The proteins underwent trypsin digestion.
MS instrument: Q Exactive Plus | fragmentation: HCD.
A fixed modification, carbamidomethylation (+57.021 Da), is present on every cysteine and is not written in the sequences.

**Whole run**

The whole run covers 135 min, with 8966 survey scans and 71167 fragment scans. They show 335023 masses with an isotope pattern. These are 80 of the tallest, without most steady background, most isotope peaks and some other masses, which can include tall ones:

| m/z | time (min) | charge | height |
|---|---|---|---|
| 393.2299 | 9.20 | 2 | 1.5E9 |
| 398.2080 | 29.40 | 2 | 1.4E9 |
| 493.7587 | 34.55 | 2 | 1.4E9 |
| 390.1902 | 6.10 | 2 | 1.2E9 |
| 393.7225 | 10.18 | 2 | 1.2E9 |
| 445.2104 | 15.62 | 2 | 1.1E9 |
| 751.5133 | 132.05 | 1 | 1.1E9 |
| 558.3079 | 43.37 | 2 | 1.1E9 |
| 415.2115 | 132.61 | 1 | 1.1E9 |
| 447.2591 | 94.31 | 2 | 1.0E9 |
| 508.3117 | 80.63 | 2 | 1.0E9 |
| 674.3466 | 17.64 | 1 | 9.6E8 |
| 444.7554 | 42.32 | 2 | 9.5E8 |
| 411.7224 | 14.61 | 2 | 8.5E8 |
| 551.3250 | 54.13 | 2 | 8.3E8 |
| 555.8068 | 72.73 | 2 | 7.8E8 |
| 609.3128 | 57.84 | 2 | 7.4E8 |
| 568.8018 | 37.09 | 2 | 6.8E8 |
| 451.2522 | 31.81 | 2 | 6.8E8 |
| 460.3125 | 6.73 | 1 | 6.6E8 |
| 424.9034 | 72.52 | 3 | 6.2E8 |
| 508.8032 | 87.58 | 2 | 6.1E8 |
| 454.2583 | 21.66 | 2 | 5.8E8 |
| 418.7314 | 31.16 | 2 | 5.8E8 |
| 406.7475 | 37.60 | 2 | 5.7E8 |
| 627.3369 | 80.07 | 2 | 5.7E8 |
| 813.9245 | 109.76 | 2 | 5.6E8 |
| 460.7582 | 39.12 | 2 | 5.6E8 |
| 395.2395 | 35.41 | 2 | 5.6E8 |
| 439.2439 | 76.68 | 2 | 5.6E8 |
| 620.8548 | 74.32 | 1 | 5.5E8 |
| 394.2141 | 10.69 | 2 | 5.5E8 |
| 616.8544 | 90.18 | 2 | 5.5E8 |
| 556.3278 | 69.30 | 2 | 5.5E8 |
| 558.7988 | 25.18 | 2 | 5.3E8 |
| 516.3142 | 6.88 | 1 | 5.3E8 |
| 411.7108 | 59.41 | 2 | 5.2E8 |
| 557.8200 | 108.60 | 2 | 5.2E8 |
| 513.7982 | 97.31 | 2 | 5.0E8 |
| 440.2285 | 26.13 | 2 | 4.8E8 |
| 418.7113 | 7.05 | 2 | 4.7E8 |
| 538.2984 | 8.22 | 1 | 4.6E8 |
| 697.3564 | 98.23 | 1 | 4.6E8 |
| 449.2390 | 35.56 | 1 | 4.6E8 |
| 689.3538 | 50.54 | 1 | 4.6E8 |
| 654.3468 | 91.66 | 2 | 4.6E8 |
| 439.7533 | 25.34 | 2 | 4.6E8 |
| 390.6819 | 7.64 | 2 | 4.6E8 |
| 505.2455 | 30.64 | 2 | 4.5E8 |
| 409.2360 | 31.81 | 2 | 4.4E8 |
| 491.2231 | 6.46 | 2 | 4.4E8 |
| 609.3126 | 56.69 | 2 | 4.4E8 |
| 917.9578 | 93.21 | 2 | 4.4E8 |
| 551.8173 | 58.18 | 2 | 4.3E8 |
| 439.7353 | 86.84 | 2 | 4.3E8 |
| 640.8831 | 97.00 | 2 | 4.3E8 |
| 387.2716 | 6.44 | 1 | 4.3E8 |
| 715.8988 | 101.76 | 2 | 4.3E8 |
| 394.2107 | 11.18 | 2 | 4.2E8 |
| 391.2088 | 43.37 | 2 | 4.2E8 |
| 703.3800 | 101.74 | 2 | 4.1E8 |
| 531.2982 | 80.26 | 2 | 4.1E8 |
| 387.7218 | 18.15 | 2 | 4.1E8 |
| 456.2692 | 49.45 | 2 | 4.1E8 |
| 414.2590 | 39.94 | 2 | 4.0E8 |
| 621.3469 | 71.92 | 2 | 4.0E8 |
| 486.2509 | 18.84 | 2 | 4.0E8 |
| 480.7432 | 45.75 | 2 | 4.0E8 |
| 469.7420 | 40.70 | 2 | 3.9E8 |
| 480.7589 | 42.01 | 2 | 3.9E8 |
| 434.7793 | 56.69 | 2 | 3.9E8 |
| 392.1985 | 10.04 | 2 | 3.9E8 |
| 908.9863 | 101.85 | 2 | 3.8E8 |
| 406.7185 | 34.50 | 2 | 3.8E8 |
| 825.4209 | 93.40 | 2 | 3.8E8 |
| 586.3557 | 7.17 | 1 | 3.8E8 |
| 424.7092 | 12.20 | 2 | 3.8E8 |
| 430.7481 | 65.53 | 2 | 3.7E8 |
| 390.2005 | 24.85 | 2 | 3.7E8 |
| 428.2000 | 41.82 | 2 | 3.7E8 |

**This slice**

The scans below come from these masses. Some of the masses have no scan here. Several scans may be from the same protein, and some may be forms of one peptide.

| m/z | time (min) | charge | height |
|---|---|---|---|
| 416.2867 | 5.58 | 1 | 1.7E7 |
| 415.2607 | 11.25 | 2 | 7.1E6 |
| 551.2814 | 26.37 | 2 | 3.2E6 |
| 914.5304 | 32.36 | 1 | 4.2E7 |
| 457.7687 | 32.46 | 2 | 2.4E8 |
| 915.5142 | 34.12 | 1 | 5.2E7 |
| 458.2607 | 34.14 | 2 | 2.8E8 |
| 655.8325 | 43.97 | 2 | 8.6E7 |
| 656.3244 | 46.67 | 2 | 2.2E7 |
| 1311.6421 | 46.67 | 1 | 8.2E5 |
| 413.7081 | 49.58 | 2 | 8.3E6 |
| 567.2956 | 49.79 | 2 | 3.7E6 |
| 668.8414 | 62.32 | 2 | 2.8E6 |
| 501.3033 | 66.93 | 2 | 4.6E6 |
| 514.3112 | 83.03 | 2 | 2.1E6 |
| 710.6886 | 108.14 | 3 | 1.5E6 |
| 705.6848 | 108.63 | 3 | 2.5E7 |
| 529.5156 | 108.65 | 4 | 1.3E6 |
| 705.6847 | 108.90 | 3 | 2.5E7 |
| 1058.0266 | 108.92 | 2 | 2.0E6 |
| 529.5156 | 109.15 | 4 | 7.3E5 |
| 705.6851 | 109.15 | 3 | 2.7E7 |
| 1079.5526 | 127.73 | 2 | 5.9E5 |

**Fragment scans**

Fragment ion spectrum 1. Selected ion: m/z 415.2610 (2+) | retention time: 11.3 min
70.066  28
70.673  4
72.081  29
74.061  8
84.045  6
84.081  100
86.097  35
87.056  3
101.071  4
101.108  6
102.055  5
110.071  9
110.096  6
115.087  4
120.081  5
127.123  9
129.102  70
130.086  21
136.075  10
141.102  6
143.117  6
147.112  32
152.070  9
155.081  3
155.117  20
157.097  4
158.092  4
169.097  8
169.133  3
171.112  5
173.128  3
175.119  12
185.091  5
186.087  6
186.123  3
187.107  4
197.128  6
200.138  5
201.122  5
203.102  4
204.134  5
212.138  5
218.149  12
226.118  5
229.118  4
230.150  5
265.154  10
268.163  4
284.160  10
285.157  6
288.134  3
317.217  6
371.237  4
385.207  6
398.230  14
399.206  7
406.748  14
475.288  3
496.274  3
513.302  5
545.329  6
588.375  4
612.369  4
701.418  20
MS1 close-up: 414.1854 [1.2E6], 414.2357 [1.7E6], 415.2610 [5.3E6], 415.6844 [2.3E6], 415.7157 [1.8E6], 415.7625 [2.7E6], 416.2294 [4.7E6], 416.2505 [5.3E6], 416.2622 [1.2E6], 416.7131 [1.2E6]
Best hit: KGVVEVAK
Confidence: 99%
Peak identities: 147.112 -> y1, 218.149 -> y2, 317.217 -> y3, 545.329 -> y5, 701.418 -> y7, 186.123 -> b2, 513.302 -> b5, 612.369 -> b6, 129.102 -> y1-H2O, 130.086 -> y1-NH3, 200.138 -> y2-H2O, 201.122 -> y2-NH3, 169.097 -> b2-NH3, 268.163 -> b3-NH3, 496.274 -> b5-NH3, 101.108 -> a1, 406.748 -> prec-NH3++, 385.207 -> internal GVVE, 72.081 -> immonium V, 84.045 -> immonium E-H2O, 84.081 -> immonium K-NH3, 102.055 -> immonium E

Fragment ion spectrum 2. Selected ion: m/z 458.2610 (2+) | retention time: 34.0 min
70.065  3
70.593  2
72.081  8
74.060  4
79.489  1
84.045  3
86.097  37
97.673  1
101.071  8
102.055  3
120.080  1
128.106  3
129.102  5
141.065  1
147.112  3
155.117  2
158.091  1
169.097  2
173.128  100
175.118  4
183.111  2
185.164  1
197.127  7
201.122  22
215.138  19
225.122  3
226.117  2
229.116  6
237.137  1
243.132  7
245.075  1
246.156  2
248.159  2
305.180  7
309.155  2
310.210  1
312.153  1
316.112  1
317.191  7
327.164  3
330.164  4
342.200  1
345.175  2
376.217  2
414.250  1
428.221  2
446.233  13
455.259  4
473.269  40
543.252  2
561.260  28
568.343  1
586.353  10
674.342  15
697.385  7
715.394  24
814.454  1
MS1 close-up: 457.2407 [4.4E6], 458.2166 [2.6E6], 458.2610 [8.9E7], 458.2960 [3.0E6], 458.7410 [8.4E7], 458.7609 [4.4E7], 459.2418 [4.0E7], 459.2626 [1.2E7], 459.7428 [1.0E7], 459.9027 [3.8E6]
Best hit: TVQ(deam)LPAGTK
Confidence: 99%
Peak identities: 147.112 -> y1, 248.159 -> y2, 305.180 -> y3, 376.217 -> y4, 473.269 -> y5, 237.137 -> y5++, 586.353 -> y6, 715.394 -> y7, 201.122 -> b2, 330.164 -> b3, 129.102 -> y1-H2O, 455.259 -> y5-H2O, 568.343 -> y6-H2O, 697.385 -> y7-H2O, 183.111 -> b2-H2O, 312.153 -> b3-H2O, 74.060 -> a1, 173.128 -> a2, 169.097 -> internal PA, 215.138 -> internal Q(deam)L-CO, 226.117 -> internal PAG, 229.116 -> internal VQ(deam), 243.132 -> internal Q(deam)L, 327.164 -> internal PAGT, 342.200 -> internal VQ(deam)L, 70.065 -> immonium P, 72.081 -> immonium V, 86.097 -> immonium L/I

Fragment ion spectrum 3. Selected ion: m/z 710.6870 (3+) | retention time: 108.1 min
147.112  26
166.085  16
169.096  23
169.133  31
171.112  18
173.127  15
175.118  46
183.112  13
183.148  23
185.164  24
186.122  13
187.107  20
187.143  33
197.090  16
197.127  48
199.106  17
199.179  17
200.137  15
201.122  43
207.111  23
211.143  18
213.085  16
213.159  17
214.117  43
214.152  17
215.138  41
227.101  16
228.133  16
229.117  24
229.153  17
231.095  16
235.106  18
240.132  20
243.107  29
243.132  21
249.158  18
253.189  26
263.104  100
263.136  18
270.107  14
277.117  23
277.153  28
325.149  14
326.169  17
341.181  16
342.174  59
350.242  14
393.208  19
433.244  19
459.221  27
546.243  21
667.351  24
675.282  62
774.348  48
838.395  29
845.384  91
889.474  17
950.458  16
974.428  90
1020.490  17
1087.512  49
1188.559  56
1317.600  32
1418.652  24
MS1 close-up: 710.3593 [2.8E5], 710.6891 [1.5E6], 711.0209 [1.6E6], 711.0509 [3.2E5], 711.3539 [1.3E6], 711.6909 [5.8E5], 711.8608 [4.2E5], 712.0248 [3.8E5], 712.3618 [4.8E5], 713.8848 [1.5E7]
Best hit: VNQIGSLTETLEAVEM(diox)AHR
Confidence: 85%
Peak identities: 175.118 -> y1, 546.243 -> y4, 675.282 -> y5, 774.348 -> y6, 845.384 -> y7, 974.428 -> y8, 1087.512 -> y9, 1188.559 -> y10, 1317.600 -> y11, 1418.652 -> y12, 838.395 -> y15++, 214.117 -> b2, 342.174 -> b3, 950.458 -> y17-NH3++, 197.090 -> b2-NH3, 325.149 -> b3-NH3, 186.122 -> a2

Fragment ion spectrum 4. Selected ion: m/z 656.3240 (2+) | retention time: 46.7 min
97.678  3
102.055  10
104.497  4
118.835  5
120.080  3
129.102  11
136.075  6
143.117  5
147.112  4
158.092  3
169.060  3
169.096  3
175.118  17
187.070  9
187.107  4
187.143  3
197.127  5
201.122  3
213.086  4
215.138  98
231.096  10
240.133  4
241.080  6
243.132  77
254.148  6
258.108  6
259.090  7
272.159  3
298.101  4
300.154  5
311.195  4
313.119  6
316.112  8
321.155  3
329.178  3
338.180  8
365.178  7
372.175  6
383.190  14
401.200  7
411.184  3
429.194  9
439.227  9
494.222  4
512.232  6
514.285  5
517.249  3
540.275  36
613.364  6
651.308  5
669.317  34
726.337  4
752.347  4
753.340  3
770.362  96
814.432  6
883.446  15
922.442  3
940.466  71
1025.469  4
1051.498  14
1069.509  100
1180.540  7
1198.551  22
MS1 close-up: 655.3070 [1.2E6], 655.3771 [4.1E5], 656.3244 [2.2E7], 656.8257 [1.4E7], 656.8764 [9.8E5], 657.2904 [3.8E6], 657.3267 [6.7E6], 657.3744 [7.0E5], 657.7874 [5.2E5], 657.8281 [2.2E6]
Best hit: IQ(deam)EGLTETTYR
Confidence: 99%
Peak identities: 175.118 -> y1, 338.180 -> y2, 439.227 -> y3, 540.275 -> y4, 669.317 -> y5, 770.362 -> y6, 883.446 -> y7, 940.466 -> y8, 1069.509 -> y9, 1198.551 -> y10, 243.132 -> b2, 372.175 -> b3, 429.194 -> b4, 158.092 -> y1-NH3, 321.155 -> y2-NH3, 651.308 -> y5-H2O, 752.347 -> y6-H2O, 753.340 -> y6-NH3, 1051.498 -> y9-H2O, 1180.540 -> y10-H2O, 411.184 -> b4-H2O, 215.138 -> a2, 401.200 -> a4, 169.060 -> internal EG-H2O, 187.070 -> internal EG, 213.086 -> internal TE-H2O, 231.096 -> internal TE, 241.080 -> internal Q(deam)E-H2O, 254.148 -> internal GLT-H2O, 259.090 -> internal Q(deam)E, 272.159 -> internal GLT, 298.101 -> internal Q(deam)EG-H2O, 300.154 -> internal EGL, 316.112 -> internal Q(deam)EG, 102.055 -> immonium E, 136.075 -> immonium Y

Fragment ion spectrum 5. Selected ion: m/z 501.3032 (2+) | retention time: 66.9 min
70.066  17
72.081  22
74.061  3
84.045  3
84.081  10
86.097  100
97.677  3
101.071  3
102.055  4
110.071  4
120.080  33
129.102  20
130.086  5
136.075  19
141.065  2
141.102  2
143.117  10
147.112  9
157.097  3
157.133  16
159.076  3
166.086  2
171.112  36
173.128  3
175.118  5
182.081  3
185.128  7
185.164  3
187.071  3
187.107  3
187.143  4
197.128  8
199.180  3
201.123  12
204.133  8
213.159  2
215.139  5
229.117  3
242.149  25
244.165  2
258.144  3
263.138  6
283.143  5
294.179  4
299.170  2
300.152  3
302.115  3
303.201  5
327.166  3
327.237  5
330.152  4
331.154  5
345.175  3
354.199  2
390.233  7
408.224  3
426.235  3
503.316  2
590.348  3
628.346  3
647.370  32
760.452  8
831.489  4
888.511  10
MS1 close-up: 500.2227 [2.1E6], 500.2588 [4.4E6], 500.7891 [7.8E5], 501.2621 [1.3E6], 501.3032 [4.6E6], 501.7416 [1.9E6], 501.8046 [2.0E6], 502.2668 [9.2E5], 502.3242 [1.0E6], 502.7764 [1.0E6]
Best hit: LGAIGSLSVGK
Confidence: 99%
Peak identities: 147.112 -> y1, 204.133 -> y2, 303.201 -> y3, 390.233 -> y4, 503.316 -> y5, 590.348 -> y6, 647.370 -> y7, 760.452 -> y8, 831.489 -> y9, 888.511 -> y10, 171.112 -> b2, 242.149 -> b3, 129.102 -> y1-H2O, 130.086 -> y1-NH3, 187.107 -> y2-NH3, 143.117 -> a2, 157.097 -> internal VG, 157.133 -> internal AI-CO, 173.128 -> internal SL-CO, 185.128 -> internal AI, 201.123 -> internal SL, 258.144 -> internal IGS, 299.170 -> internal GAIG, 345.175 -> internal GSLS, 72.081 -> immonium V, 84.081 -> immonium K-NH3, 86.097 -> immonium L/I

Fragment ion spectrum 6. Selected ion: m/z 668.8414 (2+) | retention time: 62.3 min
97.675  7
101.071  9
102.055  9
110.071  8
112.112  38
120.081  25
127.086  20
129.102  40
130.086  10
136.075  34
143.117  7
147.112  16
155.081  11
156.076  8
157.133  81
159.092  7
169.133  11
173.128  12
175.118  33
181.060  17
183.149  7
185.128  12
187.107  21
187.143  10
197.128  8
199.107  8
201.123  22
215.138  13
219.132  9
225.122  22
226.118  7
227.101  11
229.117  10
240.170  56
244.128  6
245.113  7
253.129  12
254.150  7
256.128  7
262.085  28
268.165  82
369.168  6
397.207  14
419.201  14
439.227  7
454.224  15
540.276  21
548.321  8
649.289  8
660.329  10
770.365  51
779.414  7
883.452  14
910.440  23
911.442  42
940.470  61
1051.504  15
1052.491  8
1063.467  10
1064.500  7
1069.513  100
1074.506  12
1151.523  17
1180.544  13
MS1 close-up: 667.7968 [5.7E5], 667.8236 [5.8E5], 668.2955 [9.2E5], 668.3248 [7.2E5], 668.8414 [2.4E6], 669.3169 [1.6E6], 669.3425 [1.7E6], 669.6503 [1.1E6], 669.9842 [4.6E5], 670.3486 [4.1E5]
Against scan 4, the neutral mass is about 25.03 Da heavier. Shared peaks include that scan's y1, y3, y4, y6, y7, y8 and y9. Moved by the same mass: scan 4's b2 to 268.165, b3 to 397.207, b4 to 454.224.
Best hit: (+26)-IQEGLTETTYR
Confidence: 85%
Peak identities: 175.118 -> y1, 439.227 -> y3, 540.276 -> y4, 770.365 -> y6, 883.452 -> y7, 940.470 -> y8, 1069.513 -> y9, 268.165 -> b2, 397.207 -> b3, 454.224 -> b4, 1051.504 -> y9-H2O, 1052.491 -> y9-NH3, 1180.544 -> y10-NH3, 112.112 -> a1, 240.170 -> a2, 660.329 -> prec-NH3++, 187.143 -> internal LT-CO, 197.128 -> internal LT-H2O, 215.138 -> internal LT, 101.071 -> immonium Q, 102.055 -> immonium E, 136.075 -> immonium Y

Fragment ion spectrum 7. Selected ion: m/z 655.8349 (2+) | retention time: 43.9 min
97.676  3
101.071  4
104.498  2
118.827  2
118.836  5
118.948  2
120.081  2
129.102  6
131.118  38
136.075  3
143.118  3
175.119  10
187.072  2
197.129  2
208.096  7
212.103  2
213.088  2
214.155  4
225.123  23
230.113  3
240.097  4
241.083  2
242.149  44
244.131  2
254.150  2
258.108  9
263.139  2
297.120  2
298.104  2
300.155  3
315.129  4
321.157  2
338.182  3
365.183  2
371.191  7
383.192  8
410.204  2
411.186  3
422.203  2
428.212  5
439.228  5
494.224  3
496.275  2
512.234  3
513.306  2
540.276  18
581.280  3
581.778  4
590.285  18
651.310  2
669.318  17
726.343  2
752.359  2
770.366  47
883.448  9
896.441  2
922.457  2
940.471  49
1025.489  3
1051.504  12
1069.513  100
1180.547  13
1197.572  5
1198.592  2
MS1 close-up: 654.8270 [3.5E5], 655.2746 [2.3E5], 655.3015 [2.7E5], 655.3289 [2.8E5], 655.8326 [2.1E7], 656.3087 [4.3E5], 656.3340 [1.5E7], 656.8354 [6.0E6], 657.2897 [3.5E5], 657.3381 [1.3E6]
Relative to scan 4, the neutral mass is about 0.98 Da lighter. The peaks in common include scan 4's y2, y3, y4, y5, y6, y7, y8 and y9. Moved by the same mass: that scan's b2 to 242.149, b3 to 371.191, b4 to 428.212, y10 to 1197.572.
Best hit: IQEGLTETTYR
Confidence: 99%
Peak identities: 175.119 -> y1, 338.182 -> y2, 439.228 -> y3, 540.276 -> y4, 669.318 -> y5, 770.366 -> y6, 883.448 -> y7, 940.471 -> y8, 1069.513 -> y9, 1197.572 -> y10, 242.149 -> b2, 371.191 -> b3, 428.212 -> b4, 321.157 -> y2-NH3, 422.203 -> y3-NH3, 651.310 -> y5-H2O, 752.359 -> y6-H2O, 922.457 -> y8-H2O, 1051.504 -> y9-H2O, 1180.547 -> y10-NH3, 590.285 -> y10-H2O++, 225.123 -> b2-NH3, 410.204 -> b4-H2O, 411.186 -> b4-NH3, 214.155 -> a2, 187.072 -> internal EG, 230.113 -> internal QE-CO, 240.097 -> internal QE-H2O, 258.108 -> internal QE, 297.120 -> internal QEG-H2O, 300.155 -> internal EGL, 315.129 -> internal QEG, 101.071 -> immonium Q, 136.075 -> immonium Y

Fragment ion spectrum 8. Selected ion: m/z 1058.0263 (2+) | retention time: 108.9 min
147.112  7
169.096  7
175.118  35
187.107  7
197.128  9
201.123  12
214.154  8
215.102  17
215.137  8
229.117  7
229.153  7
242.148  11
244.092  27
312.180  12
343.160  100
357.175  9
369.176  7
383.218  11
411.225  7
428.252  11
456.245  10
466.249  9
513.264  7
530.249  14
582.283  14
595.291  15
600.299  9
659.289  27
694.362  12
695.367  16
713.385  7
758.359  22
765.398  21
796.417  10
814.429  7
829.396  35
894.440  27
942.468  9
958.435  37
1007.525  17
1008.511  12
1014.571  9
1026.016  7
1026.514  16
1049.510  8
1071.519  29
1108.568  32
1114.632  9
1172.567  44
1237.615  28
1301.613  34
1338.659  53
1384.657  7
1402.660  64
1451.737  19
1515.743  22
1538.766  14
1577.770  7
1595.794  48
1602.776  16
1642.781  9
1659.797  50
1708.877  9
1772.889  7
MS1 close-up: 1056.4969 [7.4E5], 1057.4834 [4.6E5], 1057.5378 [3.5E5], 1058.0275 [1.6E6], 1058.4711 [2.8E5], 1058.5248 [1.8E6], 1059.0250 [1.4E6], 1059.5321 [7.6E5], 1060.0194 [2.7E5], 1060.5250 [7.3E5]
Best hit: VN(deam)QIGSLTETLEAVEM(ox)AHR
Confidence: 95%
Peak identities: 175.118 -> y1, 312.180 -> y2, 383.218 -> y3, 530.249 -> y4, 659.289 -> y5, 758.359 -> y6, 829.396 -> y7, 958.435 -> y8, 1071.519 -> y9, 1172.567 -> y10, 1301.613 -> y11, 1402.660 -> y12, 1515.743 -> y13, 1602.776 -> y14, 1659.797 -> y15, 1772.889 -> y16, 215.102 -> b2, 343.160 -> b3, 456.245 -> b4, 513.264 -> b5, 600.299 -> b6, 713.385 -> b7, 814.429 -> b8, 466.249 -> y4-CH4SO, 595.291 -> y5-CH4SO, 694.362 -> y6-CH4SO, 765.398 -> y7-CH4SO, 894.440 -> y8-CH4SO, 1007.525 -> y9-CH4SO, 1108.568 -> y10-CH4SO, 1237.615 -> y11-CH4SO, 1338.659 -> y12-CH4SO, 1384.657 -> y12-H2O, 1451.737 -> y13-CH4SO, 1595.794 -> y15-CH4SO, 1642.781 -> y15-NH3, 1708.877 -> y16-CH4SO, 942.468 -> y17-NH3++, 582.283 -> b6-H2O, 695.367 -> b7-H2O, 796.417 -> b8-H2O, 1026.514 -> b10-H2O, 187.107 -> a2, 428.252 -> a4, 1026.016 -> prec-CH4SO++, 1049.510 -> prec-NH3++, 197.128 -> internal LT-H2O, 201.123 -> internal SL, 214.154 -> internal QI-CO, 215.137 -> internal LT, 229.117 -> internal VE, 242.148 -> internal QI, 244.092 -> internal N(deam)Q, 357.175 -> internal N(deam)QI

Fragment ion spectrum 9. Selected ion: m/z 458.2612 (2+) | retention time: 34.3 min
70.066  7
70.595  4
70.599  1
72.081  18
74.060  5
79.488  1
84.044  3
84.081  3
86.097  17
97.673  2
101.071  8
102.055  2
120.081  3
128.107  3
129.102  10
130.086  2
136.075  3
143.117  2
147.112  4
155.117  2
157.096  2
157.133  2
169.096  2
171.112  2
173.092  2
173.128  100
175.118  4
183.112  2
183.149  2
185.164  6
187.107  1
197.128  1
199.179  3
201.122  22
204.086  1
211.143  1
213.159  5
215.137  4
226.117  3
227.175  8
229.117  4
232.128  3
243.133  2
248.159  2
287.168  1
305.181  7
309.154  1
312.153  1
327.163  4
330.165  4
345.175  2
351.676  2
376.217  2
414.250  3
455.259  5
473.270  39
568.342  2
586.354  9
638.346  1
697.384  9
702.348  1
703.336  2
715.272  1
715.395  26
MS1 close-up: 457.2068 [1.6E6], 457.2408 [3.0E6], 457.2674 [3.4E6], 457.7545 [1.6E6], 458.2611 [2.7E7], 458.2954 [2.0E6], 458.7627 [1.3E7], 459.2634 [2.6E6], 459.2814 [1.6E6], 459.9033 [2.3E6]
Same precursor as scan 2 and at about the same time. Shared peaks include that scan's b3, y1, y2, y3, y4, y5, y6 and y7.
Best hit: TVQ(deam)LPAGTK
Confidence: 99%
Peak identities: 147.112 -> y1, 248.159 -> y2, 305.181 -> y3, 376.217 -> y4, 473.270 -> y5, 586.354 -> y6, 715.395 -> y7, 201.122 -> b2, 330.165 -> b3, 129.102 -> y1-H2O, 130.086 -> y1-NH3, 287.168 -> y3-H2O, 455.259 -> y5-H2O, 568.342 -> y6-H2O, 697.384 -> y7-H2O, 183.112 -> b2-H2O, 312.153 -> b3-H2O, 74.060 -> a1, 173.128 -> a2, 169.096 -> internal PA, 183.149 -> internal LP-CO, 211.143 -> internal LP, 215.137 -> internal Q(deam)L-CO, 226.117 -> internal PAG, 229.117 -> internal VQ(deam), 243.133 -> internal Q(deam)L, 327.163 -> internal PAGT, 70.066 -> immonium P, 72.081 -> immonium V, 84.081 -> immonium K-NH3, 86.097 -> immonium L/I

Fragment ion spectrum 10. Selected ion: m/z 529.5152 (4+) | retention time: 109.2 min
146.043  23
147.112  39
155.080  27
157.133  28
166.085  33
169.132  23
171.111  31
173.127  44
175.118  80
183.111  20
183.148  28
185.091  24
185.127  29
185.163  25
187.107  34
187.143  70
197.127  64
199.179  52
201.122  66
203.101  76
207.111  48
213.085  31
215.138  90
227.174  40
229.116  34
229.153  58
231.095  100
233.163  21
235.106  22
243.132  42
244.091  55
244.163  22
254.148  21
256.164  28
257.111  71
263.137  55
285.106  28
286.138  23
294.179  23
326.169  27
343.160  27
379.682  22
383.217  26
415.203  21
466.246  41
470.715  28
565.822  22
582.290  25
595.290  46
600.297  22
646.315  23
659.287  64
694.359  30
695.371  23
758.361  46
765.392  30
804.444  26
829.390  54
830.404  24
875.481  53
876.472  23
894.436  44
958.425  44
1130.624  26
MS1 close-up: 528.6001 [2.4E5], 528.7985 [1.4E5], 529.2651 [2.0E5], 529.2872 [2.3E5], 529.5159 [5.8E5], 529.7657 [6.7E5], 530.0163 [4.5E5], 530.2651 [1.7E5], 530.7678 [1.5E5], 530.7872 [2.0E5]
The same neutral mass as scan 8, in a different charge state and at about the same time. Recurring here: that scan's b3, b6, y1, y3, y5, y6, y7 and y8.
Best hit: VN(deam)QIGSLTETLEAVEM(ox)AHR
Confidence: 85%
Runners-up: VNQ(deam)IGSLTETLEAVEM(ox)AHR, 10%
Positional isomers that this scan does not fully resolve.
Peak identities, taking the likeliest candidate: 175.118 -> y1, 383.217 -> y3, 659.287 -> y5, 758.361 -> y6, 379.682 -> y6++, 829.390 -> y7, 415.203 -> y7++, 958.425 -> y8, 830.404 -> y15++, 343.160 -> b3, 600.297 -> b6, 257.111 -> y4-NH3++, 595.290 -> y5-CH4SO, 694.359 -> y6-CH4SO, 894.436 -> y8-CH4SO, 470.715 -> y8-H2O++, 582.290 -> b6-H2O, 695.371 -> b7-H2O, 187.107 -> a2

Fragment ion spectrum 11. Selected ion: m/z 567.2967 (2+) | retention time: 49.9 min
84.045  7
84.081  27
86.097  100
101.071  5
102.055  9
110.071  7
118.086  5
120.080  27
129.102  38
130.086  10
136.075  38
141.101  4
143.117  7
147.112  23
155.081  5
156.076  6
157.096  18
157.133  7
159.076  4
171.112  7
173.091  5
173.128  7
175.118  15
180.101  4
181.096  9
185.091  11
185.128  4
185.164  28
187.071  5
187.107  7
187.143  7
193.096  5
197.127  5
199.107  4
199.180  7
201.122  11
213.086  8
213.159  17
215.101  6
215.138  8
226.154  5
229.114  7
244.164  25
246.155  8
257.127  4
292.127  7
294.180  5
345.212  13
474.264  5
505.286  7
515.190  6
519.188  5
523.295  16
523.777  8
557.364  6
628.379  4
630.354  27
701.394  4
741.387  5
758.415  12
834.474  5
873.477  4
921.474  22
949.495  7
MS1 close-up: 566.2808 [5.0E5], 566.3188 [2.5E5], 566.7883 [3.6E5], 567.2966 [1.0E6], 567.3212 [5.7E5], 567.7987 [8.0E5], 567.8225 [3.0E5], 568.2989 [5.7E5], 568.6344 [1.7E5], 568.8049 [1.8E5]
Best hit: SPDNYLVTPK
Confidence: 99%
Peak identities: 147.112 -> y1, 244.164 -> y2, 345.212 -> y3, 557.364 -> y5, 834.474 -> y7, 949.495 -> y8, 523.777 -> y9++, 185.091 -> b2, 129.102 -> y1-H2O, 130.086 -> y1-NH3, 226.154 -> y2-H2O, 157.096 -> a2, 84.081 -> immonium K-NH3, 86.097 -> immonium L/I, 136.075 -> immonium Y

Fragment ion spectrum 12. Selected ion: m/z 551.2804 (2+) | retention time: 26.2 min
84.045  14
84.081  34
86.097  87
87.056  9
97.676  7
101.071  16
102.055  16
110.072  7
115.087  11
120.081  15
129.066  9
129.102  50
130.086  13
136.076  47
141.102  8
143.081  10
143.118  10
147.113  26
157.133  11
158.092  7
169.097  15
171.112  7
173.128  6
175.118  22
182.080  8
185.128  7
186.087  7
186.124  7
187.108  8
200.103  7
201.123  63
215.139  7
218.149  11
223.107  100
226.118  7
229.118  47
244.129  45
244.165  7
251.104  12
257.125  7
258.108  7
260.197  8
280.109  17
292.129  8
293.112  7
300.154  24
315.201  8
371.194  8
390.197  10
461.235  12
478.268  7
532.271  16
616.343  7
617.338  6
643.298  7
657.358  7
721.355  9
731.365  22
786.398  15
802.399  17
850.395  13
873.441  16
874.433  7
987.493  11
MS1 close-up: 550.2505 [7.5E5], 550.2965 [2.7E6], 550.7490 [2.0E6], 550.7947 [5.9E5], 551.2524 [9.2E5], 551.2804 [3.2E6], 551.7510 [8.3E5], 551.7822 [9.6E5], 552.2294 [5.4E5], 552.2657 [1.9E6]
Best hit: DLAAAQAAGDAK
Confidence: 99%
Peak identities: 147.113 -> y1, 218.149 -> y2, 390.197 -> y4, 461.235 -> y5, 532.271 -> y6, 731.365 -> y8, 802.399 -> y9, 873.441 -> y10, 229.118 -> b2, 300.154 -> b3, 371.194 -> b4, 129.102 -> y1-H2O, 130.086 -> y1-NH3, 643.298 -> y7-NH3, 201.123 -> a2, 200.103 -> internal AAG, 84.045 -> immonium Q-NH3, 84.081 -> immonium K-NH3, 86.097 -> immonium L/I, 101.071 -> immonium Q

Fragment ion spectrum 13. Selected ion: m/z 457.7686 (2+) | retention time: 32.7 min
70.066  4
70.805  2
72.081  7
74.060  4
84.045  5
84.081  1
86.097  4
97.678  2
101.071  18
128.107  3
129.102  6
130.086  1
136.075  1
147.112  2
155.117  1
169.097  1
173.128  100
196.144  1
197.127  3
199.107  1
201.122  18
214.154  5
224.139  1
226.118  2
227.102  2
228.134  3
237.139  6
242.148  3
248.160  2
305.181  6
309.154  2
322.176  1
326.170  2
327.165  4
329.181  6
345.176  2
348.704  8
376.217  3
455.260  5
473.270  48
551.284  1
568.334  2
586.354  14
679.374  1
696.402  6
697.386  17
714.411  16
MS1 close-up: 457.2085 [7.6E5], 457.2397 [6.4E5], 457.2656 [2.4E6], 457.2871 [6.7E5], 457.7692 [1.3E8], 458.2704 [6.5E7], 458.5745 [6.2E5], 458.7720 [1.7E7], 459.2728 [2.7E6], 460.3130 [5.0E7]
Compared with scan 2, this peptide measures about 0.98 Da lighter. The peaks in common include scan 2's b2, y1, y2, y3, y4, y5, y5++ and y6. Moved by the same mass: scan 2's b3 to 329.181, y7 to 714.411.
Best hit: TVQLPAGTK
Confidence: 99%
Peak identities: 147.112 -> y1, 248.160 -> y2, 305.181 -> y3, 376.217 -> y4, 473.270 -> y5, 237.139 -> y5++, 586.354 -> y6, 714.411 -> y7, 201.122 -> b2, 329.181 -> b3, 129.102 -> y1-H2O, 130.086 -> y1-NH3, 455.260 -> y5-H2O, 228.134 -> y5-H2O++, 696.402 -> y7-H2O, 697.386 -> y7-NH3, 348.704 -> y7-H2O++, 74.060 -> a1, 173.128 -> a2, 169.097 -> internal PA, 214.154 -> internal QL-CO, 226.118 -> internal PAG, 242.148 -> internal QL, 327.165 -> internal PAGT, 70.066 -> immonium P, 72.081 -> immonium V, 84.045 -> immonium Q-NH3, 84.081 -> immonium K-NH3, 86.097 -> immonium L/I, 101.071 -> immonium Q

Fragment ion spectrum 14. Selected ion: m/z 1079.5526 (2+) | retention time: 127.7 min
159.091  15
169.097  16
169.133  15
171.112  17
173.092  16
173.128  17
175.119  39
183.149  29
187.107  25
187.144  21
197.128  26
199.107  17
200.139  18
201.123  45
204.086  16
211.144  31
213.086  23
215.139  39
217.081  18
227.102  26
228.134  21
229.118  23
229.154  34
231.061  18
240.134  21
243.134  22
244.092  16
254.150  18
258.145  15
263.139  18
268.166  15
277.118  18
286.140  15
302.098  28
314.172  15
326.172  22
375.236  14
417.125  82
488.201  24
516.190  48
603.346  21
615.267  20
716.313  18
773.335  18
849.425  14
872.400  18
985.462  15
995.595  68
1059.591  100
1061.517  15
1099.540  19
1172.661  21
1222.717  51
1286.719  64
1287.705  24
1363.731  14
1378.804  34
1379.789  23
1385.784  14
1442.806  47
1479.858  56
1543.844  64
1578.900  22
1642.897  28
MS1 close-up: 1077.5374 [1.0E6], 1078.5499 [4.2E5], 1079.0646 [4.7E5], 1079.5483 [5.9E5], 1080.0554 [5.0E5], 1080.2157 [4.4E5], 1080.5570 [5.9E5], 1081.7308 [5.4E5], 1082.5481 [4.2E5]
Best hit: DDADVVTGVNLPM(ox)VIEVLSR
Confidence: 99%
Peak identities: 175.119 -> y1, 375.236 -> y3, 603.346 -> y5, 1059.591 -> y9, 1172.661 -> y10, 1286.719 -> y11, 1385.784 -> y12, 1442.806 -> y13, 1543.844 -> y14, 1642.897 -> y15, 231.061 -> b2, 302.098 -> b3, 417.125 -> b4, 516.190 -> b5, 615.267 -> b6, 716.313 -> b7, 773.335 -> b8, 872.400 -> b9, 1099.540 -> b11, 995.595 -> y9-CH4SO, 1222.717 -> y11-CH4SO, 1378.804 -> y13-CH4SO, 1479.858 -> y14-CH4SO, 488.201 -> a5, 240.134 -> internal VTG-H2O, 258.145 -> internal VTG, 286.140 -> internal ADV, 314.172 -> internal DVV

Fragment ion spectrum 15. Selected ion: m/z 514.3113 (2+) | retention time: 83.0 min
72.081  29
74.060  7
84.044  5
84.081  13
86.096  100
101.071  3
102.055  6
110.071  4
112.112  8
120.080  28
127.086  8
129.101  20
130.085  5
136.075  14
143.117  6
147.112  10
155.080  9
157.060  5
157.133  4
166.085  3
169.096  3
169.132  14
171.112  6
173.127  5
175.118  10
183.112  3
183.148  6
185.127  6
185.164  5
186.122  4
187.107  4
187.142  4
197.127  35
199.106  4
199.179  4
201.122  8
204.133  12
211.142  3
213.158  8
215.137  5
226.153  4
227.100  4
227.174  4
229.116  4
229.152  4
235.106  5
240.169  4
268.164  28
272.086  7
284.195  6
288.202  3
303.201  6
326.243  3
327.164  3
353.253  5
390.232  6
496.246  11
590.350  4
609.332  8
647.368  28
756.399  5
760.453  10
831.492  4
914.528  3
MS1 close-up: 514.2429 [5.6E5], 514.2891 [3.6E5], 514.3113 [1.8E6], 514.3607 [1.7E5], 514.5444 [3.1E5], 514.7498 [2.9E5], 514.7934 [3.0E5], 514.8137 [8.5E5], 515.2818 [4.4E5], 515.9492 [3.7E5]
Compared with scan 5, the neutral mass is about 26.02 Da heavier. Shared peaks include that scan's y1, y2, y3, y4, y6, y7, y8 and y9. Shifted by that mass: scan 5's b2 to 197.127, b3 to 268.164.
Best hit: (+26)-LGAIGSLSVGK
Confidence: 80%
Peak identities: 147.112 -> y1, 204.133 -> y2, 303.201 -> y3, 390.232 -> y4, 590.350 -> y6, 647.368 -> y7, 760.453 -> y8, 831.492 -> y9, 197.127 -> b2, 268.164 -> b3, 129.101 -> y1-H2O, 130.085 -> y1-NH3, 186.122 -> y2-H2O, 187.107 -> y2-NH3, 112.112 -> a1, 169.132 -> a2, 240.169 -> a3, 143.117 -> internal IG-CO, 157.133 -> internal AI-CO, 171.112 -> internal IG, 173.127 -> internal SL-CO, 183.112 -> internal SL-H2O, 185.127 -> internal AI, 201.122 -> internal SL, 72.081 -> immonium V, 84.081 -> immonium K-NH3, 86.096 -> immonium L/I

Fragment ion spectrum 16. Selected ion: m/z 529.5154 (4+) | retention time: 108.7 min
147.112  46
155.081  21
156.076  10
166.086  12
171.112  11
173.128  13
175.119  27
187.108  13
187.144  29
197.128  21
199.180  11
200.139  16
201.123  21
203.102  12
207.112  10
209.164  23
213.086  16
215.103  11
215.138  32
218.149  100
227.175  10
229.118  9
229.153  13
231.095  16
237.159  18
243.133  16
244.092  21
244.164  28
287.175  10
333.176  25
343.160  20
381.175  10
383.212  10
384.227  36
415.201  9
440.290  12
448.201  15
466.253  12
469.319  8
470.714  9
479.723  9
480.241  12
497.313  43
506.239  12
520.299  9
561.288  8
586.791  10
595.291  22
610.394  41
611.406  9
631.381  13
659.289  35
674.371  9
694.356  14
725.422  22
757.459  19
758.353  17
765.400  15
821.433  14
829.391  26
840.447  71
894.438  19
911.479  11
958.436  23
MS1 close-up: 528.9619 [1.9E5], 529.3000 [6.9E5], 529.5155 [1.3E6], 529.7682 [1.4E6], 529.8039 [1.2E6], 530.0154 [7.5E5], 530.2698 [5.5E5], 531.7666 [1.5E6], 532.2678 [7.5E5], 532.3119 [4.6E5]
The same precursor as scan 10 and at about the same time. Shared peaks include that scan's b3, y1, y3, y5, y6, y7, y7++ and y8.
Best hit: VN(deam)QIGSLTETLEAVEM(ox)AHR
Confidence: 95%
Peak identities: 175.119 -> y1, 383.212 -> y3, 659.289 -> y5, 758.353 -> y6, 829.391 -> y7, 415.201 -> y7++, 958.436 -> y8, 479.723 -> y8++, 586.791 -> y10++, 215.103 -> b2, 343.160 -> b3, 466.253 -> y4-CH4SO, 595.291 -> y5-CH4SO, 694.356 -> y6-CH4SO, 765.400 -> y7-CH4SO, 894.438 -> y8-CH4SO, 470.714 -> y8-H2O++, 187.108 -> a2

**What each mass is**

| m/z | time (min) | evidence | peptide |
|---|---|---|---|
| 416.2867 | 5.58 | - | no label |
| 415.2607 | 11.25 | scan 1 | KGVVEVAK |
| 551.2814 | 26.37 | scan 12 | DLAAAQAAGDAK |
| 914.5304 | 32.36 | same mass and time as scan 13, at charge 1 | TVQLPAGTK |
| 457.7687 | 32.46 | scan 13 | TVQLPAGTK |
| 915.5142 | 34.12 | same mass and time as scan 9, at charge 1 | TVQ(deam)LPAGTK |
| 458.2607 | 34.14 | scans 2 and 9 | TVQ(deam)LPAGTK |
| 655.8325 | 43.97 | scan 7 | IQEGLTETTYR |
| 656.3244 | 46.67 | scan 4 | IQ(deam)EGLTETTYR |
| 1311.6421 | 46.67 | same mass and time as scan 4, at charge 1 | IQ(deam)EGLTETTYR |
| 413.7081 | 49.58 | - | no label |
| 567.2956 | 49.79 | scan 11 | SPDNYLVTPK |
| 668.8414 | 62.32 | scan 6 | (+26)-IQEGLTETTYR |
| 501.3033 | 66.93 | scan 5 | LGAIGSLSVGK |
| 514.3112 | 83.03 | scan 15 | (+26)-LGAIGSLSVGK (uncertain) |
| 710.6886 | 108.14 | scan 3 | VNQIGSLTETLEAVEM(diox)AHR |
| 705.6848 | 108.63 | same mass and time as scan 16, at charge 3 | VN(deam)QIGSLTETLEAVEM(ox)AHR |
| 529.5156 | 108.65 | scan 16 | VN(deam)QIGSLTETLEAVEM(ox)AHR |
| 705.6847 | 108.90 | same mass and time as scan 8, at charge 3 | VN(deam)QIGSLTETLEAVEM(ox)AHR |
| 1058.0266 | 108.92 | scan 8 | VN(deam)QIGSLTETLEAVEM(ox)AHR |
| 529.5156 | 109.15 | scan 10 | VN(deam)QIGSLTETLEAVEM(ox)AHR (site uncertain) |
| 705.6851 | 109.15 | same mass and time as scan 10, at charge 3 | VN(deam)QIGSLTETLEAVEM(ox)AHR (site uncertain) |
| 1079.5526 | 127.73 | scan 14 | DDADVVTGVNLPM(ox)VIEVLSR |